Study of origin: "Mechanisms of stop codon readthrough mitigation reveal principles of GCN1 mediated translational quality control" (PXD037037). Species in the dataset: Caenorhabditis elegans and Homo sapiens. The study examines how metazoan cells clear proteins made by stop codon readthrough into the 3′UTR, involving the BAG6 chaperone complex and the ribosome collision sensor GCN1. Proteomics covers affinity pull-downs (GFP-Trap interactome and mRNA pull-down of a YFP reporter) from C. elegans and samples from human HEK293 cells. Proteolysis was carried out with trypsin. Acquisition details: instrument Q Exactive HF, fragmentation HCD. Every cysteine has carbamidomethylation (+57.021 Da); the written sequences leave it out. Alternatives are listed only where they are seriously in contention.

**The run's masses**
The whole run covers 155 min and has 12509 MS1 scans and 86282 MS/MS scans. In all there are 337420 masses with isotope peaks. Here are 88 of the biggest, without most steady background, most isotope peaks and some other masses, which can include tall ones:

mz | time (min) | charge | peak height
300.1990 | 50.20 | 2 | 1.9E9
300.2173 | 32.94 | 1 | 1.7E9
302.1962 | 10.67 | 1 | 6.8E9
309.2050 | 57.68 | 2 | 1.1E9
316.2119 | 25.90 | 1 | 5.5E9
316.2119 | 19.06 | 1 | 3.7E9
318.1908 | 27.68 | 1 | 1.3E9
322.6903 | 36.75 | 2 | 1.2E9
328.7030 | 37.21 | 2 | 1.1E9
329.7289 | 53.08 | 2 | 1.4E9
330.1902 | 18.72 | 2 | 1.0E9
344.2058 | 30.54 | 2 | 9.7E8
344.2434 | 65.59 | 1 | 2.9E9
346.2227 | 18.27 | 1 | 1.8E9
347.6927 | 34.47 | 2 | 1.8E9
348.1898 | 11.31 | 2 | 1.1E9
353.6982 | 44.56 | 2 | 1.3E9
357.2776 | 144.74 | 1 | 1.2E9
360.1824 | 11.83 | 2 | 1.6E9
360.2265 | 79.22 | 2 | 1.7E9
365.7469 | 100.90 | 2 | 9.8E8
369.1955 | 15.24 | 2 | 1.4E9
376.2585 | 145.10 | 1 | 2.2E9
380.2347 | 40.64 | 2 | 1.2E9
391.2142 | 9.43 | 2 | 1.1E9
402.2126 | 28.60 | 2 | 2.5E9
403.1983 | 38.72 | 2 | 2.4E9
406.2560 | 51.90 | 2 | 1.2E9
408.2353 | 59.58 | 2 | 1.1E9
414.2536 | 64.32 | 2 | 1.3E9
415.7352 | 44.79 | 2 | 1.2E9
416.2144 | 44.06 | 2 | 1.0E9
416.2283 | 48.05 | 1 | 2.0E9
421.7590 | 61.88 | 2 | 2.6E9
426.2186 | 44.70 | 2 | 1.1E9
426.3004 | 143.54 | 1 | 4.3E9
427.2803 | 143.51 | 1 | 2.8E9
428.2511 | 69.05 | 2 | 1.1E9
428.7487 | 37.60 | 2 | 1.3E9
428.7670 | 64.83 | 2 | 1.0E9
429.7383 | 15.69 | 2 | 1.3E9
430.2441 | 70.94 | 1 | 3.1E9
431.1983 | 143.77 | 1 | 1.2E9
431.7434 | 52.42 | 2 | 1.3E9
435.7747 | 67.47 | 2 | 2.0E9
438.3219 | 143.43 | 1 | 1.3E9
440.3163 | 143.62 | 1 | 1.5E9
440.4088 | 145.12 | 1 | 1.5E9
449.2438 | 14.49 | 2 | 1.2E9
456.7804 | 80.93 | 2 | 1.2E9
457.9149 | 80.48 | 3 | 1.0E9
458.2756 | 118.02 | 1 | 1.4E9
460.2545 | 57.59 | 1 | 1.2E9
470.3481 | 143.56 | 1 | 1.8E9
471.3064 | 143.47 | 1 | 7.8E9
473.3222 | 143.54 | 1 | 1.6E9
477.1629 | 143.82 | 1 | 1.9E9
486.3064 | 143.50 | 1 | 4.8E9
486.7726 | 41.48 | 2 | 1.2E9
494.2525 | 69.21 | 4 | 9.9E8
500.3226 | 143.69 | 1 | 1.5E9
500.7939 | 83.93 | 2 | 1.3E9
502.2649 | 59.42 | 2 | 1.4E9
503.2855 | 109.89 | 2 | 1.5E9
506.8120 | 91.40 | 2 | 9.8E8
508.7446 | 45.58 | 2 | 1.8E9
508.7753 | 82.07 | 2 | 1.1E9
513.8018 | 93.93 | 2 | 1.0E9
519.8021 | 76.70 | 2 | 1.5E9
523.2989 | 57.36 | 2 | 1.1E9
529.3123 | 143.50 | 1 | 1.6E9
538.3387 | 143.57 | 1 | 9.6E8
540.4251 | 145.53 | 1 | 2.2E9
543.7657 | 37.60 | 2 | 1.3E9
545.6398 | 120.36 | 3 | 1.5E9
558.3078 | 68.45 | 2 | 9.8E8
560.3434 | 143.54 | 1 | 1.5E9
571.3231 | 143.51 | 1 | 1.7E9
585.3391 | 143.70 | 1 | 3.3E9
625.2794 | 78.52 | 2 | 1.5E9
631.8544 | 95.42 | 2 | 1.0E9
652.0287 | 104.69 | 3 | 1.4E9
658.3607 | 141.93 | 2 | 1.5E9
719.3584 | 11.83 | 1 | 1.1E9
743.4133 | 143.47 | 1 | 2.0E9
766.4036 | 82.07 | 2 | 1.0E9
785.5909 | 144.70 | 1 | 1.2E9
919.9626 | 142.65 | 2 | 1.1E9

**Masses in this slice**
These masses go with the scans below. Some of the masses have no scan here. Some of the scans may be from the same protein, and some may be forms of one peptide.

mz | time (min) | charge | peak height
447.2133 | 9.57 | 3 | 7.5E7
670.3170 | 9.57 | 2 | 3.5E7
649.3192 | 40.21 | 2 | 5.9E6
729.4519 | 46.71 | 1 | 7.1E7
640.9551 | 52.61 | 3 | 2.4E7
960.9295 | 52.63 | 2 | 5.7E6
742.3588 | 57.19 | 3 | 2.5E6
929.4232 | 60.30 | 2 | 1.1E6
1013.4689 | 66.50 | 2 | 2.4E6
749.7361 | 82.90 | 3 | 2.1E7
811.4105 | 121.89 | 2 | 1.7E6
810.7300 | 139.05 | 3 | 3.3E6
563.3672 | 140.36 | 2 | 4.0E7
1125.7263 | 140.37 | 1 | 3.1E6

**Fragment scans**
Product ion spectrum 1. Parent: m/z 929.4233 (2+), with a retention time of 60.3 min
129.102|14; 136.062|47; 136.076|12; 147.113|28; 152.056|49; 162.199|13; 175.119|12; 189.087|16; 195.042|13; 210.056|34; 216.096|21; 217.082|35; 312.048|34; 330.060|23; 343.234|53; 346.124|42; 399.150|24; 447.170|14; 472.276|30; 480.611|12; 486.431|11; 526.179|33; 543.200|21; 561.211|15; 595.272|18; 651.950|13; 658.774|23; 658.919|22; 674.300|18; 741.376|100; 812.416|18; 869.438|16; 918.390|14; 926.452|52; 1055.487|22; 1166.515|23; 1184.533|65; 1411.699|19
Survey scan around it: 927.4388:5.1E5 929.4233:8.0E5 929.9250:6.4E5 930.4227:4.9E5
Possible identities:
* TDETNIEEGGAPGDEPVK (almost certain, 99%)
From: Caveolin-1 (cav-1, Q94051)
Ions assigned:
129.102|14 y1-H2O; 136.062|47 none; 136.076|12 none; 147.113|28 y1; 152.056|49 none; 162.199|13 none; 175.119|12 none; 189.087|16 a2; 195.042|13 none; 210.056|34 none; 216.096|21 internal TN; 217.082|35 b2; 312.048|34 none; 330.060|23 none; 343.234|53 y3; 346.124|42 b3; 399.150|24 internal PGDE; 447.170|14 b4; 472.276|30 y4; 480.611|12 none; 486.431|11 none; 526.179|33 none; 543.200|21 b5-H2O; 561.211|15 b5; 595.272|18 internal PGDEPV; 651.950|13 none; 658.774|23 none; 658.919|22 none; 674.300|18 b6; 741.376|100 y7; 812.416|18 y8; 869.438|16 y9; 918.390|14 none; 926.452|52 y10; 1055.487|22 y11; 1166.515|23 y12-H2O; 1184.533|65 y12; 1411.699|19 none

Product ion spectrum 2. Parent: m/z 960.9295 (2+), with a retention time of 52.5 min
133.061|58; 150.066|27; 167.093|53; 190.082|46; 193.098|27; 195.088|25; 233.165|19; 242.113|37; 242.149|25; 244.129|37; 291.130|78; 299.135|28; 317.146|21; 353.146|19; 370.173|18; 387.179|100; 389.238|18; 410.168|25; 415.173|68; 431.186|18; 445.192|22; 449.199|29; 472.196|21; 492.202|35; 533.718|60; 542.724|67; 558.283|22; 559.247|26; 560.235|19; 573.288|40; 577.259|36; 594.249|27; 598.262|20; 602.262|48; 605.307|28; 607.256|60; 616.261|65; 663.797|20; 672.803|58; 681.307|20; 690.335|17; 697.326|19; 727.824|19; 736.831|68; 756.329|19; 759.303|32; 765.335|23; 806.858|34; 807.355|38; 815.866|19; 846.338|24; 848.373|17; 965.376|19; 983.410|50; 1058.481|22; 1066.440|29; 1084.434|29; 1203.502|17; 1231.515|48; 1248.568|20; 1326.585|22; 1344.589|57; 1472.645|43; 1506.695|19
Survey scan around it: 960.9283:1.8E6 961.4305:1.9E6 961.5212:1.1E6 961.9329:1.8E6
Possible identities:
* GYGHGGTESHTFLQGTTGN (almost certain, 99%)
From: Cysteine-rich protein 1 (valv-1, Q17522)
Ions assigned:
133.061|58 y1; 150.066|27 none; 167.093|53 internal GH-CO; 190.082|46 y2; 193.098|27 a2; 195.088|25 internal GH; 233.165|19 none; 242.113|37 none; 242.149|25 internal LQ; 244.129|37 none; 291.130|78 y3; 299.135|28 none; 317.146|21 internal GTTG; 353.146|19 none; 370.173|18 none; 387.179|100 a4; 389.238|18 none; 410.168|25 none; 415.173|68 b4; 431.186|18 y5-H2O; 445.192|22 none; 449.199|29 y5; 472.196|21 b5; 492.202|35 b10^2; 533.718|60 b11-H2O^2; 542.724|67 b11^2; 558.283|22 none; 559.247|26 y6-H2O; 560.235|19 y6-NH3; 573.288|40 none; 577.259|36 y6; 594.249|27 none; 598.262|20 none; 602.262|48 none; 605.307|28 none; 607.256|60 b12-H2O^2; 616.261|65 b12^2; 663.797|20 b13-H2O^2; 672.803|58 b13^2; 681.307|20 none; 690.335|17 y7; 697.326|19 none; 727.824|19 b14-H2O^2; 736.831|68 b14^2; 756.329|19 b15-H2O^2; 759.303|32 b8; 765.335|23 b15^2; 806.858|34 b16-H2O^2; 807.355|38 b16-NH3^2; 815.866|19 b16^2; 846.338|24 b9; 848.373|17 none; 965.376|19 b10-H2O; 983.410|50 b10; 1058.481|22 y10-NH3; 1066.440|29 b11-H2O; 1084.434|29 b11; 1203.502|17 none; 1231.515|48 b12; 1248.568|20 none; 1326.585|22 b13-H2O; 1344.589|57 b13; 1472.645|43 b14; 1506.695|19 y15

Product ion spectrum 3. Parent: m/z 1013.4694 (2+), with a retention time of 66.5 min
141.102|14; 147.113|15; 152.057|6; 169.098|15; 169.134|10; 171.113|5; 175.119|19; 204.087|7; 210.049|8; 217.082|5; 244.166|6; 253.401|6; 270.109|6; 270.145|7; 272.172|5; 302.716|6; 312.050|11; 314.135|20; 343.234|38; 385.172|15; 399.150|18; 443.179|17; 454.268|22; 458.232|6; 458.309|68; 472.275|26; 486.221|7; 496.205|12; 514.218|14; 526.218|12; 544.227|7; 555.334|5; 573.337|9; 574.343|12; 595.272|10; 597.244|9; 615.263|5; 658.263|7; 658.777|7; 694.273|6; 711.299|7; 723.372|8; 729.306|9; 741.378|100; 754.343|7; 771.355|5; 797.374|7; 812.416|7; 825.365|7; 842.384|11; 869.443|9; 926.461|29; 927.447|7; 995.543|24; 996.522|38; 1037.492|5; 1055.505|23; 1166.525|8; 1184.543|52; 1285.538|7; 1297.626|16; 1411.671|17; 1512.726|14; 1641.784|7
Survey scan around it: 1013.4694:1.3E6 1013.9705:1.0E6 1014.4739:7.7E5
Compared with scan 1, this peptide measures about 168.09 Da heavier. Recurring here: that scan's y3, y4, y7, y8, y9, y10, y11 and y12. Moved by the same mass: that scan's b2 to 385.172 (b4 here), b3 to 514.218 (b5 here), b4 to 615.263 (b6 here), b5 to 729.306 (b7 here), b6 to 842.384 (b8 here).
Possible identities:
* APTDETNIEEGGAPGDEPVK (almost certain, 99%)
From: Caveolin-1 (cav-1, Q94051)
Ions assigned:
141.102|14 a2; 147.113|15 y1; 152.057|6 none; 169.098|15 b2; 169.134|10 none; 171.113|5 none; 175.119|19 none; 204.087|7 none; 210.049|8 none; 217.082|5 internal TD; 244.166|6 none; 253.401|6 none; 270.109|6 internal PGD; 270.145|7 b3; 272.172|5 none; 302.716|6 none; 312.050|11 none; 314.135|20 internal PTD; 343.234|38 y3; 385.172|15 b4; 399.150|18 internal PGDE; 443.179|17 internal PTDE; 454.268|22 y4-H2O; 458.232|6 none; 458.309|68 none; 472.275|26 y4; 486.221|7 a5; 496.205|12 b5-H2O; 514.218|14 b5; 526.218|12 none; 544.227|7 internal PTDET; 555.334|5 none; 573.337|9 none; 574.343|12 none; 595.272|10 internal PGDEPV; 597.244|9 none; 615.263|5 b6; 658.263|7 none; 658.777|7 none; 694.273|6 none; 711.299|7 b7-H2O; 723.372|8 y7-H2O; 729.306|9 b7; 741.378|100 y7; 754.343|7 none; 771.355|5 none; 797.374|7 none; 812.416|7 y8; 825.365|7 b8-NH3; 842.384|11 b8; 869.443|9 y9; 926.461|29 y10; 927.447|7 none; 995.543|24 none; 996.522|38 none; 1037.492|5 y11-H2O; 1055.505|23 y11; 1166.525|8 y12-H2O; 1184.543|52 y12; 1285.538|7 none; 1297.626|16 y13; 1411.671|17 y14; 1512.726|14 y15; 1641.784|7 none

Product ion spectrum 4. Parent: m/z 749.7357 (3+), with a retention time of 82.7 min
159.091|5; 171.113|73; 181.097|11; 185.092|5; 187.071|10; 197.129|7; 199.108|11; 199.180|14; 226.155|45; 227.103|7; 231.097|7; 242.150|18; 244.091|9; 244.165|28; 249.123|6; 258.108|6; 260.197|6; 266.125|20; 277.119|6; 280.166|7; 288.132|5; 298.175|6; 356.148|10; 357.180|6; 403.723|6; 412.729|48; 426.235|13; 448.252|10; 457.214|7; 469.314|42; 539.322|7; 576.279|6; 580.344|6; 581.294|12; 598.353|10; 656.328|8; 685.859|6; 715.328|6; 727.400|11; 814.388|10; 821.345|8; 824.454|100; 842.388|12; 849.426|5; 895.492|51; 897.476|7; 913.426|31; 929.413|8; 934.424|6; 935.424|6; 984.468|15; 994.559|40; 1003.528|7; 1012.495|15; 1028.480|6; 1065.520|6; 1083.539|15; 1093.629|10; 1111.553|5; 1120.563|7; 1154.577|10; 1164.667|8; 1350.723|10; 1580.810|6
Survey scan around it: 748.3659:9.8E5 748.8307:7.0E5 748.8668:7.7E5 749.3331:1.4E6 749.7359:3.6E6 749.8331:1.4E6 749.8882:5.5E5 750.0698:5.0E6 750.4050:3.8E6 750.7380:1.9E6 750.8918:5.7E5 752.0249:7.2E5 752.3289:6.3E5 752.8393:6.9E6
Possible identities:
* VAAPTVQTEGEAVVAPEEPKPK (almost certain, 99%)
From: Caveolin-1 (cav-1, Q94051)
Ions assigned:
159.091|5 none; 171.113|73 b2; 181.097|11 internal PT-H2O; 185.092|5 none; 187.071|10 internal EG; 197.129|7 none; 199.108|11 internal PT; 199.180|14 none; 226.155|45 y2-H2O; 227.103|7 internal PE; 231.097|7 internal TE; 242.150|18 b3; 244.091|9 none; 244.165|28 y2; 249.123|6 none; 258.108|6 internal GEA; 260.197|6 none; 266.125|20 none; 277.119|6 none; 280.166|7 internal PTV-H2O; 288.132|5 none; 298.175|6 internal PTV; 356.148|10 internal PEE; 357.180|6 internal GEAV; 403.723|6 y7-H2O^2; 412.729|48 y7^2; 426.235|13 internal PTVQ; 448.252|10 y8^2; 457.214|7 none; 469.314|42 y4; 539.322|7 b6; 576.279|6 none; 580.344|6 y5-H2O; 581.294|12 internal PEEPK; 598.353|10 y5; 656.328|8 internal PTVQTE; 685.859|6 none; 715.328|6 none; 727.400|11 y6; 814.388|10 none; 821.345|8 none; 824.454|100 y7; 842.388|12 none; 849.426|5 none; 895.492|51 y8; 897.476|7 b9; 913.426|31 none; 929.413|8 none; 934.424|6 none; 935.424|6 none; 984.468|15 none; 994.559|40 y9; 1003.528|7 y19^2; 1012.495|15 none; 1028.480|6 none; 1065.520|6 b11-H2O; 1083.539|15 b11; 1093.629|10 y10; 1111.553|5 none; 1120.563|7 none; 1154.577|10 b12; 1164.667|8 y11; 1350.723|10 y13; 1580.810|6 y15

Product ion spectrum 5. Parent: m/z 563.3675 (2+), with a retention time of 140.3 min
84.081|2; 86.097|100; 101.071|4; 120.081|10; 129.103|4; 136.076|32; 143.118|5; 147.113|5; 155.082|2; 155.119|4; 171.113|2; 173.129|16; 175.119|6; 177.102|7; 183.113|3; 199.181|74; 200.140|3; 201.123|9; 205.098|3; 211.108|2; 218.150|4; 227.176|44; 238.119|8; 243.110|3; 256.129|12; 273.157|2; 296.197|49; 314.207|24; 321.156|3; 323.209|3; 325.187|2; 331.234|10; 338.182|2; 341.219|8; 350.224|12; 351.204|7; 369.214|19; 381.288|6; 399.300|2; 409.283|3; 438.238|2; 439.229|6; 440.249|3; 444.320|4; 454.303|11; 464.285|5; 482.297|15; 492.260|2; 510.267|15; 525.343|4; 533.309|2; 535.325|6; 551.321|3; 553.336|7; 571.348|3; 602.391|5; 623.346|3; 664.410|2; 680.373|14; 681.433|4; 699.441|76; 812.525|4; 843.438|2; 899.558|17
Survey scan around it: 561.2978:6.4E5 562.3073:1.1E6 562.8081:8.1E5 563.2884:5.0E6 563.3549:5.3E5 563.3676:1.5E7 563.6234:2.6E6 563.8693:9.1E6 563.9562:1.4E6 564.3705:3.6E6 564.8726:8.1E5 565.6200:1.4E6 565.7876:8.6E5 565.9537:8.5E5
Possible identities:
* LLSIPGTLLAK (almost certain, 99%)
From: Caveolin-1 (cav-1, Q94051)
Ions assigned:
84.081|2 imm(K-NH3); 86.097|100 imm(L/I); 101.071|4 none; 120.081|10 none; 129.103|4 y1-H2O; 136.076|32 none; 143.118|5 none; 147.113|5 y1; 155.082|2 internal PG; 155.119|4 none; 171.113|2 none; 173.129|16 none; 175.119|6 none; 177.102|7 none; 183.113|3 none; 199.181|74 a2; 200.140|3 y2-H2O; 201.123|9 y2-NH3; 205.098|3 none; 211.108|2 none; 218.150|4 y2; 227.176|44 b2; 238.119|8 internal PGT-H2O; 243.110|3 none; 256.129|12 internal PGT; 273.157|2 none; 296.197|49 b3-H2O; 314.207|24 b3; 321.156|3 none; 323.209|3 none; 325.187|2 none; 331.234|10 y3; 338.182|2 none; 341.219|8 y7-H2O^2; 350.224|12 y7^2; 351.204|7 none; 369.214|19 internal IPGT; 381.288|6 none; 399.300|2 none; 409.283|3 b4-H2O; 438.238|2 none; 439.229|6 none; 440.249|3 none; 444.320|4 y4; 454.303|11 none; 464.285|5 none; 482.297|15 internal PGTLL; 492.260|2 none; 510.267|15 none; 525.343|4 none; 533.309|2 none; 535.325|6 none; 551.321|3 none; 553.336|7 internal PGTLLA; 571.348|3 none; 602.391|5 y6; 623.346|3 none; 664.410|2 b7-H2O; 680.373|14 none; 681.433|4 y7-H2O; 699.441|76 y7; 812.525|4 y8; 843.438|2 none; 899.558|17 y9

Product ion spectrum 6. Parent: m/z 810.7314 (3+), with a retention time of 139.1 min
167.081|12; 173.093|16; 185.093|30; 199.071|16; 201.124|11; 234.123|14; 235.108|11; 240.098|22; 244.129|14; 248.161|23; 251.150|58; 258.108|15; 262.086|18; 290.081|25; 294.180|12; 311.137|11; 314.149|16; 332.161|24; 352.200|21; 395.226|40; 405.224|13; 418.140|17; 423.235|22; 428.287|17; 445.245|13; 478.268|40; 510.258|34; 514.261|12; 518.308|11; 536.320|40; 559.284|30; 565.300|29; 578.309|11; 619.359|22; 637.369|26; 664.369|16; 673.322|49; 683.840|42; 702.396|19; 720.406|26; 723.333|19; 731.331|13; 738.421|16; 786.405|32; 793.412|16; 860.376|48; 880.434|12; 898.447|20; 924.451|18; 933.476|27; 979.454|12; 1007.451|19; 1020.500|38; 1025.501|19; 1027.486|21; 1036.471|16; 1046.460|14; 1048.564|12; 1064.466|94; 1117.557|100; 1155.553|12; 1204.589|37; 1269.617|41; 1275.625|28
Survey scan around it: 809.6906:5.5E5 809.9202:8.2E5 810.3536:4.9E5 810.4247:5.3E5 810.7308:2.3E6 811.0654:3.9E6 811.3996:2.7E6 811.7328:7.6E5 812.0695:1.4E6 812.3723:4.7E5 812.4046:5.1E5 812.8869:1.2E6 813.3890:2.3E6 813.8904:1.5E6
Possible identities:
* LHTALTTCEQASPSFLYDFTK (almost certain, 99%)
From: Programmed cell death protein 10 homolog (ccm-3, Q17958)
Ions assigned:
167.081|12 internal SP-H2O; 173.093|16 internal TA; 185.093|30 internal SP; 199.071|16 none; 201.124|11 none; 234.123|14 none; 235.108|11 internal SF; 240.098|22 internal EQ-H2O; 244.129|14 none; 248.161|23 y2; 251.150|58 b2; 258.108|15 internal EQ; 262.086|18 internal TC; 290.081|25 internal CE; 294.180|12 none; 311.137|11 none; 314.149|16 internal PSF-H2O; 332.161|24 internal PSF; 352.200|21 b3; 395.226|40 y3; 405.224|13 b4-H2O; 418.140|17 internal CEQ; 423.235|22 b4; 428.287|17 none; 445.245|13 internal PSFL; 478.268|40 none; 510.258|34 y4; 514.261|12 none; 518.308|11 b5-H2O; 536.320|40 b5; 559.284|30 y9^2; 565.300|29 none; 578.309|11 none; 619.359|22 b6-H2O; 637.369|26 b6; 664.369|16 none; 673.322|49 y5; 683.840|42 none; 702.396|19 none; 720.406|26 b7-H2O; 723.333|19 internal PSFLYD; 731.331|13 none; 738.421|16 b7; 786.405|32 y6; 793.412|16 none; 860.376|48 none; 880.434|12 b8-H2O; 898.447|20 b8; 924.451|18 none; 933.476|27 y7; 979.454|12 none; 1007.451|19 none; 1020.500|38 y8; 1025.501|19 none; 1027.486|21 b9; 1036.471|16 none; 1046.460|14 none; 1048.564|12 none; 1064.466|94 none; 1117.557|100 y9; 1155.553|12 b10; 1204.589|37 y10; 1269.617|41 none; 1275.625|28 y11

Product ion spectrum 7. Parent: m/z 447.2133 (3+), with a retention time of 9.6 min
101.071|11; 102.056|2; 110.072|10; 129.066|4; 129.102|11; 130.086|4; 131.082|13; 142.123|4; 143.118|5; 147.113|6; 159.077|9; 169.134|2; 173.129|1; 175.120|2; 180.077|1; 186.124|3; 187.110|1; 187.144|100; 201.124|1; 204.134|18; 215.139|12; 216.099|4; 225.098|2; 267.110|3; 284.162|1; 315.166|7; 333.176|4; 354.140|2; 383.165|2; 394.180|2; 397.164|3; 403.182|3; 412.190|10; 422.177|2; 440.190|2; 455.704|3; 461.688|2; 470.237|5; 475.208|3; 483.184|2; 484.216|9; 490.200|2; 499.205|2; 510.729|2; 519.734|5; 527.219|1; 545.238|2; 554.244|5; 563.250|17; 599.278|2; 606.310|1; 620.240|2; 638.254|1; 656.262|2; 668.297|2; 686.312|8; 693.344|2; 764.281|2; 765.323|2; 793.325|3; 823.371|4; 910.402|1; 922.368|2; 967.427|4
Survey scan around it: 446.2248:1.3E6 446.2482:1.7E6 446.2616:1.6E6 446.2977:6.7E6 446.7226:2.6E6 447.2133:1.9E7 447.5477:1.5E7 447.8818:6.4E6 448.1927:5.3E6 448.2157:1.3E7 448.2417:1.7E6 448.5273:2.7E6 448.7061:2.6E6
Possible identities:
* TLSAGSHSEHEGK (almost certain, 99%)
From: Cysteine-rich protein 1 (valv-1, Q17522)
Ions assigned:
101.071|11 internal AG-CO; 102.056|2 imm(E); 110.072|10 imm(H); 129.066|4 internal AG; 129.102|11 y1-H2O; 130.086|4 y1-NH3; 131.082|13 internal SA-CO; 142.123|4 none; 143.118|5 none; 147.113|6 y1; 159.077|9 internal SA; 169.134|2 none; 173.129|1 internal LS-CO; 175.120|2 none; 180.077|1 none; 186.124|3 y2-H2O; 187.110|1 y2-NH3; 187.144|100 a2; 201.124|1 internal LS; 204.134|18 y2; 215.139|12 b2; 216.099|4 internal SAG; 225.098|2 internal SH; 267.110|3 internal EH; 284.162|1 b3-H2O; 315.166|7 y3-H2O; 333.176|4 y3; 354.140|2 internal HSE; 383.165|2 none; 394.180|2 none; 397.164|3 none; 403.182|3 y7-H2O^2; 412.190|10 y7^2; 422.177|2 none; 440.190|2 none; 455.704|3 y8^2; 461.688|2 none; 470.237|5 y4; 475.208|3 y9-H2O^2; 483.184|2 internal SEHE; 484.216|9 y9^2; 490.200|2 none; 499.205|2 none; 510.729|2 y10-H2O^2; 519.734|5 y10^2; 527.219|1 none; 545.238|2 none; 554.244|5 y11-H2O^2; 563.250|17 y11^2; 599.278|2 y5; 606.310|1 none; 620.240|2 none; 638.254|1 none; 656.262|2 none; 668.297|2 y6-H2O; 686.312|8 y6; 693.344|2 none; 764.281|2 none; 765.323|2 none; 793.325|3 none; 823.371|4 y7; 910.402|1 y8; 922.368|2 none; 967.427|4 y9

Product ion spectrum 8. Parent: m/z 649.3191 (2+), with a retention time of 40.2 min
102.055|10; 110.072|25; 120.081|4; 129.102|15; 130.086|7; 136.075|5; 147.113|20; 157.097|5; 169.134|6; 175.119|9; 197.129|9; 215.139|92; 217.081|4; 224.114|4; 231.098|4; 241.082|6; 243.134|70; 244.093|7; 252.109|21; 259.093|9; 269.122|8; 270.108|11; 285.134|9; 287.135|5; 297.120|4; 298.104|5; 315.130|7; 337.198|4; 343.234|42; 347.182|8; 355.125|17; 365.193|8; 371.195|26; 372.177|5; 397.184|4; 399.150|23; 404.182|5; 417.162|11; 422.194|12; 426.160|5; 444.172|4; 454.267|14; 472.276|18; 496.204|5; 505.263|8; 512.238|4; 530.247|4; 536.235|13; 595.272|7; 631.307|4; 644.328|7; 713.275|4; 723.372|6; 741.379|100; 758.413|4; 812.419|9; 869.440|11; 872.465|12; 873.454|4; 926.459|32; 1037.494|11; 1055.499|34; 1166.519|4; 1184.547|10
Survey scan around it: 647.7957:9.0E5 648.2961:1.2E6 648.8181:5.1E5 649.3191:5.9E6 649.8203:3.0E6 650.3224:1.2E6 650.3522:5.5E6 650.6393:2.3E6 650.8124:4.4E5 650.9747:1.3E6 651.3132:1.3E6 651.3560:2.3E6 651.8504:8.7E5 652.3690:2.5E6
Against scan 1, the neutral mass is about 560.21 Da lighter. Shared peaks include scan 1's y3, y4, y7, y8, y9, y10, y11 and y12.
Possible identities:
* IEEGGAPGDEPVK (almost certain, 99%)
From: Caveolin-1 (cav-1, Q94051)
Ions assigned:
102.055|10 imm(E); 110.072|25 none; 120.081|4 none; 129.102|15 y1-H2O; 130.086|7 y1-NH3; 136.075|5 none; 147.113|20 y1; 157.097|5 none; 169.134|6 internal PV-CO; 175.119|9 none; 197.129|9 internal PV; 215.139|92 a2; 217.081|4 none; 224.114|4 none; 231.098|4 internal EE-CO; 241.082|6 internal EE-H2O; 243.134|70 b2; 244.093|7 internal EGG; 252.109|21 none; 259.093|9 internal EE; 269.122|8 none; 270.108|11 internal PGD; 285.134|9 none; 287.135|5 none; 297.120|4 none; 298.104|5 none; 315.130|7 internal EGGA; 337.198|4 none; 343.234|42 y3; 347.182|8 none; 355.125|17 none; 365.193|8 none; 371.195|26 y7^2; 372.177|5 b3; 397.184|4 none; 399.150|23 internal PGDE; 404.182|5 none; 417.162|11 none; 422.194|12 none; 426.160|5 none; 444.172|4 none; 454.267|14 y4-H2O; 472.276|18 y4; 496.204|5 internal PGDEP; 505.263|8 none; 512.238|4 none; 530.247|4 none; 536.235|13 none; 595.272|7 internal PGDEPV; 631.307|4 none; 644.328|7 y6; 713.275|4 none; 723.372|6 y7-H2O; 741.379|100 y7; 758.413|4 none; 812.419|9 y8; 869.440|11 y9; 872.465|12 none; 873.454|4 none; 926.459|32 y10; 1037.494|11 y11-H2O; 1055.499|34 y11; 1166.519|4 y12-H2O; 1184.547|10 y12

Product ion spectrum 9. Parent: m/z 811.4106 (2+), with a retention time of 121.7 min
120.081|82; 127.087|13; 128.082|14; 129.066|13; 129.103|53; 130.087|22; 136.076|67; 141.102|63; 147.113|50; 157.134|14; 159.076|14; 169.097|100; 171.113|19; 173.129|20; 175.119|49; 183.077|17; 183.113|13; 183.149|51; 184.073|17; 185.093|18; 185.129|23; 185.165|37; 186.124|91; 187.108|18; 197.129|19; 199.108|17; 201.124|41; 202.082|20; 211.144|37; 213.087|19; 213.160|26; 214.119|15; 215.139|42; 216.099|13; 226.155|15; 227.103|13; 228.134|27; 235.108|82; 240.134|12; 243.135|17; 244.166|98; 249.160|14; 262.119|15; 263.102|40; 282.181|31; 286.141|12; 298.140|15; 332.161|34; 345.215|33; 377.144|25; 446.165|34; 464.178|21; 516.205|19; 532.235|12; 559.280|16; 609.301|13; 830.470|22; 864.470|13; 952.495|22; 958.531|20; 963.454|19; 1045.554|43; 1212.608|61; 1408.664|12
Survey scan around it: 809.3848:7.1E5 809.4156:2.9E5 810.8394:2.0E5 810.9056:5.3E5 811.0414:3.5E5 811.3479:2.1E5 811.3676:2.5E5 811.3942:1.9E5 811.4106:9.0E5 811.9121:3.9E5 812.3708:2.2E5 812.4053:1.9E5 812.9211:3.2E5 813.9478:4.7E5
Possible identities:
* DFNSLSQGDLSLTPK (almost certain, 99%)
From: SSD domain-containing protein (ptr-4, Q95YD0)
Ions assigned:
120.081|82 imm(F); 127.087|13 none; 128.082|14 none; 129.066|13 none; 129.103|53 y1-H2O; 130.087|22 y1-NH3; 136.076|67 none; 141.102|63 none; 147.113|50 y1; 157.134|14 none; 159.076|14 none; 169.097|100 none; 171.113|19 none; 173.129|20 none; 175.119|49 none; 183.077|17 none; 183.113|13 none; 183.149|51 none; 184.073|17 none; 185.093|18 none; 185.129|23 none; 185.165|37 none; 186.124|91 none; 187.108|18 none; 197.129|19 none; 199.108|17 none; 201.124|41 none; 202.082|20 none; 211.144|37 none; 213.087|19 none; 213.160|26 none; 214.119|15 none; 215.139|42 none; 216.099|13 none; 226.155|15 y2-H2O; 227.103|13 none; 228.134|27 none; 235.108|82 a2; 240.134|12 none; 243.135|17 none; 244.166|98 y2; 249.160|14 none; 262.119|15 none; 263.102|40 b2; 282.181|31 none; 286.141|12 internal GDL; 298.140|15 none; 332.161|34 none; 345.215|33 y3; 377.144|25 b3; 446.165|34 b4-H2O; 464.178|21 b4; 516.205|19 none; 532.235|12 none; 559.280|16 none; 609.301|13 none; 830.470|22 y8; 864.470|13 none; 952.495|22 none; 958.531|20 y9; 963.454|19 none; 1045.554|43 y10; 1212.608|61 none; 1408.664|12 none

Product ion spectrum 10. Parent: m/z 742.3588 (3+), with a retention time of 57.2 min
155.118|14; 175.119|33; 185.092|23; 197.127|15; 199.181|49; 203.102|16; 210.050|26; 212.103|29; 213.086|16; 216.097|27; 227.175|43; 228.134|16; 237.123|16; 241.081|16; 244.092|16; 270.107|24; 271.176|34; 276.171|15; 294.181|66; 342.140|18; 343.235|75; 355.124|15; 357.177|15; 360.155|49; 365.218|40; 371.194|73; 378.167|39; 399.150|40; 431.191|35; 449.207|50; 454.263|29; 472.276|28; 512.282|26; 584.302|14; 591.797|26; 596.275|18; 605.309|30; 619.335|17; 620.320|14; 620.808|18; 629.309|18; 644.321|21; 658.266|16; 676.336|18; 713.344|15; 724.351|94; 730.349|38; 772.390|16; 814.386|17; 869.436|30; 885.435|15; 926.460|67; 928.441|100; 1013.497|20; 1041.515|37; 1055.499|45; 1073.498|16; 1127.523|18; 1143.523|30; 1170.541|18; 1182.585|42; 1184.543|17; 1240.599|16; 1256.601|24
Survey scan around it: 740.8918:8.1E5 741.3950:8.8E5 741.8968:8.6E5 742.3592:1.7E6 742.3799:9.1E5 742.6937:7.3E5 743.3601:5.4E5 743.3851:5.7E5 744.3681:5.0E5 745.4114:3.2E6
Against scan 3, the neutral mass is about 199.13 Da heavier. The peaks in common include scan 3's y3, y4, y9, y10, y11 and y12. Moved by the same mass: that scan's b4 to 584.302 (b6 here), b5 to 713.344 (b7 here), b6 to 814.386 (b8 here), b7 to 928.441 (b9 here), b8 to 1041.515 (b10 here).
Possible identities:
* KAAPTDETNIEEGGAPGDEPVK (almost certain, 99%)
From: Caveolin-1 (cav-1, Q94051)
Ions assigned:
155.118|14 none; 175.119|33 none; 185.092|23 none; 197.127|15 none; 199.181|49 none; 203.102|16 none; 210.050|26 none; 212.103|29 none; 213.086|16 none; 216.097|27 none; 227.175|43 none; 228.134|16 none; 237.123|16 none; 241.081|16 none; 244.092|16 internal EGG; 270.107|24 internal PGD; 271.176|34 b3; 276.171|15 none; 294.181|66 none; 342.140|18 none; 343.235|75 y3; 355.124|15 none; 357.177|15 b7^2; 360.155|49 none; 365.218|40 none; 371.194|73 y7^2; 378.167|39 none; 399.150|40 internal PGDE; 431.191|35 none; 449.207|50 none; 454.263|29 y4-H2O; 472.276|28 y4; 512.282|26 none; 584.302|14 b6; 591.797|26 none; 596.275|18 none; 605.309|30 none; 619.335|17 none; 620.320|14 none; 620.808|18 none; 629.309|18 none; 644.321|21 y6; 658.266|16 internal PTDETN; 676.336|18 none; 713.344|15 b7; 724.351|94 y7-NH3; 730.349|38 none; 772.390|16 none; 814.386|17 b8; 869.436|30 y9; 885.435|15 none; 926.460|67 y10; 928.441|100 b9; 1013.497|20 none; 1041.515|37 b10; 1055.499|45 y11; 1073.498|16 none; 1127.523|18 none; 1143.523|30 none; 1170.541|18 b11; 1182.585|42 none; 1184.543|17 y12; 1240.599|16 none; 1256.601|24 none

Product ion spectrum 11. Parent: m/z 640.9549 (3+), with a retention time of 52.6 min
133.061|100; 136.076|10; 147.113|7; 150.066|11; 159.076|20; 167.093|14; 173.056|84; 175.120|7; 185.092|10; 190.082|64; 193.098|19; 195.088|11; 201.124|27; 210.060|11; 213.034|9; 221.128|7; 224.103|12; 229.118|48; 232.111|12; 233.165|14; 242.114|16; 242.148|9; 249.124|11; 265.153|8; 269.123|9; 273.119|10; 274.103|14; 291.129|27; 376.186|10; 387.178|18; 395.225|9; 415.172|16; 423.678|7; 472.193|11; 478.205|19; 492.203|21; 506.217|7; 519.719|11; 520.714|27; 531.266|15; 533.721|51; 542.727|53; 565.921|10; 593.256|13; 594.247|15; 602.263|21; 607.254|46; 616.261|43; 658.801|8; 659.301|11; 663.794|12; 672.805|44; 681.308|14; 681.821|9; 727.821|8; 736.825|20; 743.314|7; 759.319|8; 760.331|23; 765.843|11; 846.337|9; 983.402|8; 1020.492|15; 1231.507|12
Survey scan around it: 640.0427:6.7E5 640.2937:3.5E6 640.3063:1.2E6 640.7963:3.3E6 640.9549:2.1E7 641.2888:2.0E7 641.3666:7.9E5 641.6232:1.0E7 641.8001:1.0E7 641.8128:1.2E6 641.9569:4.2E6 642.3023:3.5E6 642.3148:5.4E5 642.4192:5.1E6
Same neutral mass as scan 2, in a different charge state and at about the same time. The peaks in common include that scan's b11^2, b12, b12^2, b13^2, b14^2, y1, y2 and y3.
Possible identities:
* GYGHGGTESHTFLQGTTGN (almost certain, 99%)
From: Cysteine-rich protein 1 (valv-1, Q17522)
Ions assigned:
133.061|100 y1; 136.076|10 imm(Y); 147.113|7 none; 150.066|11 none; 159.076|20 internal GT; 167.093|14 internal GH-CO; 173.056|84 y2-NH3; 175.120|7 none; 185.092|10 none; 190.082|64 y2; 193.098|19 a2; 195.088|11 internal GH; 201.124|27 none; 210.060|11 none; 213.034|9 none; 221.128|7 internal TF-CO; 224.103|12 none; 229.118|48 none; 232.111|12 none; 233.165|14 none; 242.114|16 none; 242.148|9 internal LQ; 249.124|11 internal TF; 265.153|8 none; 269.123|9 none; 273.119|10 y3-H2O; 274.103|14 y3-NH3; 291.129|27 y3; 376.186|10 none; 387.178|18 a4; 395.225|9 none; 415.172|16 b4; 423.678|7 b9^2; 472.193|11 b5; 478.205|19 none; 492.203|21 b10^2; 506.217|7 none; 519.719|11 none; 520.714|27 none; 531.266|15 none; 533.721|51 b11-H2O^2; 542.727|53 b11^2; 565.921|10 none; 593.256|13 none; 594.247|15 none; 602.263|21 none; 607.254|46 b12-H2O^2; 616.261|43 b12^2; 658.801|8 none; 659.301|11 none; 663.794|12 b13-H2O^2; 672.805|44 b13^2; 681.308|14 none; 681.821|9 none; 727.821|8 b14-H2O^2; 736.825|20 b14^2; 743.314|7 none; 759.319|8 b8; 760.331|23 none; 765.843|11 none; 846.337|9 b9; 983.402|8 b10; 1020.492|15 none; 1231.507|12 b12

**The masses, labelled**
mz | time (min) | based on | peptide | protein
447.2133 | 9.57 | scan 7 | TLSAGSHSEHEGK | valv-1
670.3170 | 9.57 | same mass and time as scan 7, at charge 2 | TLSAGSHSEHEGK | valv-1
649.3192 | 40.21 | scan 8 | IEEGGAPGDEPVK | cav-1
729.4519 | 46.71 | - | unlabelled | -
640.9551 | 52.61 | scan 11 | GYGHGGTESHTFLQGTTGN | valv-1
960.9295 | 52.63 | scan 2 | GYGHGGTESHTFLQGTTGN | valv-1
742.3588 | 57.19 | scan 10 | KAAPTDETNIEEGGAPGDEPVK | cav-1
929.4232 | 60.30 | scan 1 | TDETNIEEGGAPGDEPVK | cav-1
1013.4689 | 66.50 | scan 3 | APTDETNIEEGGAPGDEPVK | cav-1
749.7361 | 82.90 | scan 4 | VAAPTVQTEGEAVVAPEEPKPK | cav-1
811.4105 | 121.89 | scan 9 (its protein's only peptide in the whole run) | DFNSLSQGDLSLTPK | ptr-4 (rests on one peptide)
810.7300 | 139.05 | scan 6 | LHTALTTCEQASPSFLYDFTK | ccm-3
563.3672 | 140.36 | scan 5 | LLSIPGTLLAK | cav-1
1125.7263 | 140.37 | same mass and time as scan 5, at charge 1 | LLSIPGTLLAK | cav-1

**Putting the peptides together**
- Scans 1, 3, 4, 5, 8 and 10: 6 peptides of Caveolin-1 (cav-1, Q94051). These scans cover residues 20-41, 51-72 and 185-195 of its 235 residues.
- Scans 2, 7 and 11: 2 peptides of Cysteine-rich protein 1 (valv-1, Q17522). These scans cover residues 39-51 and 66-84 of its 84 residues.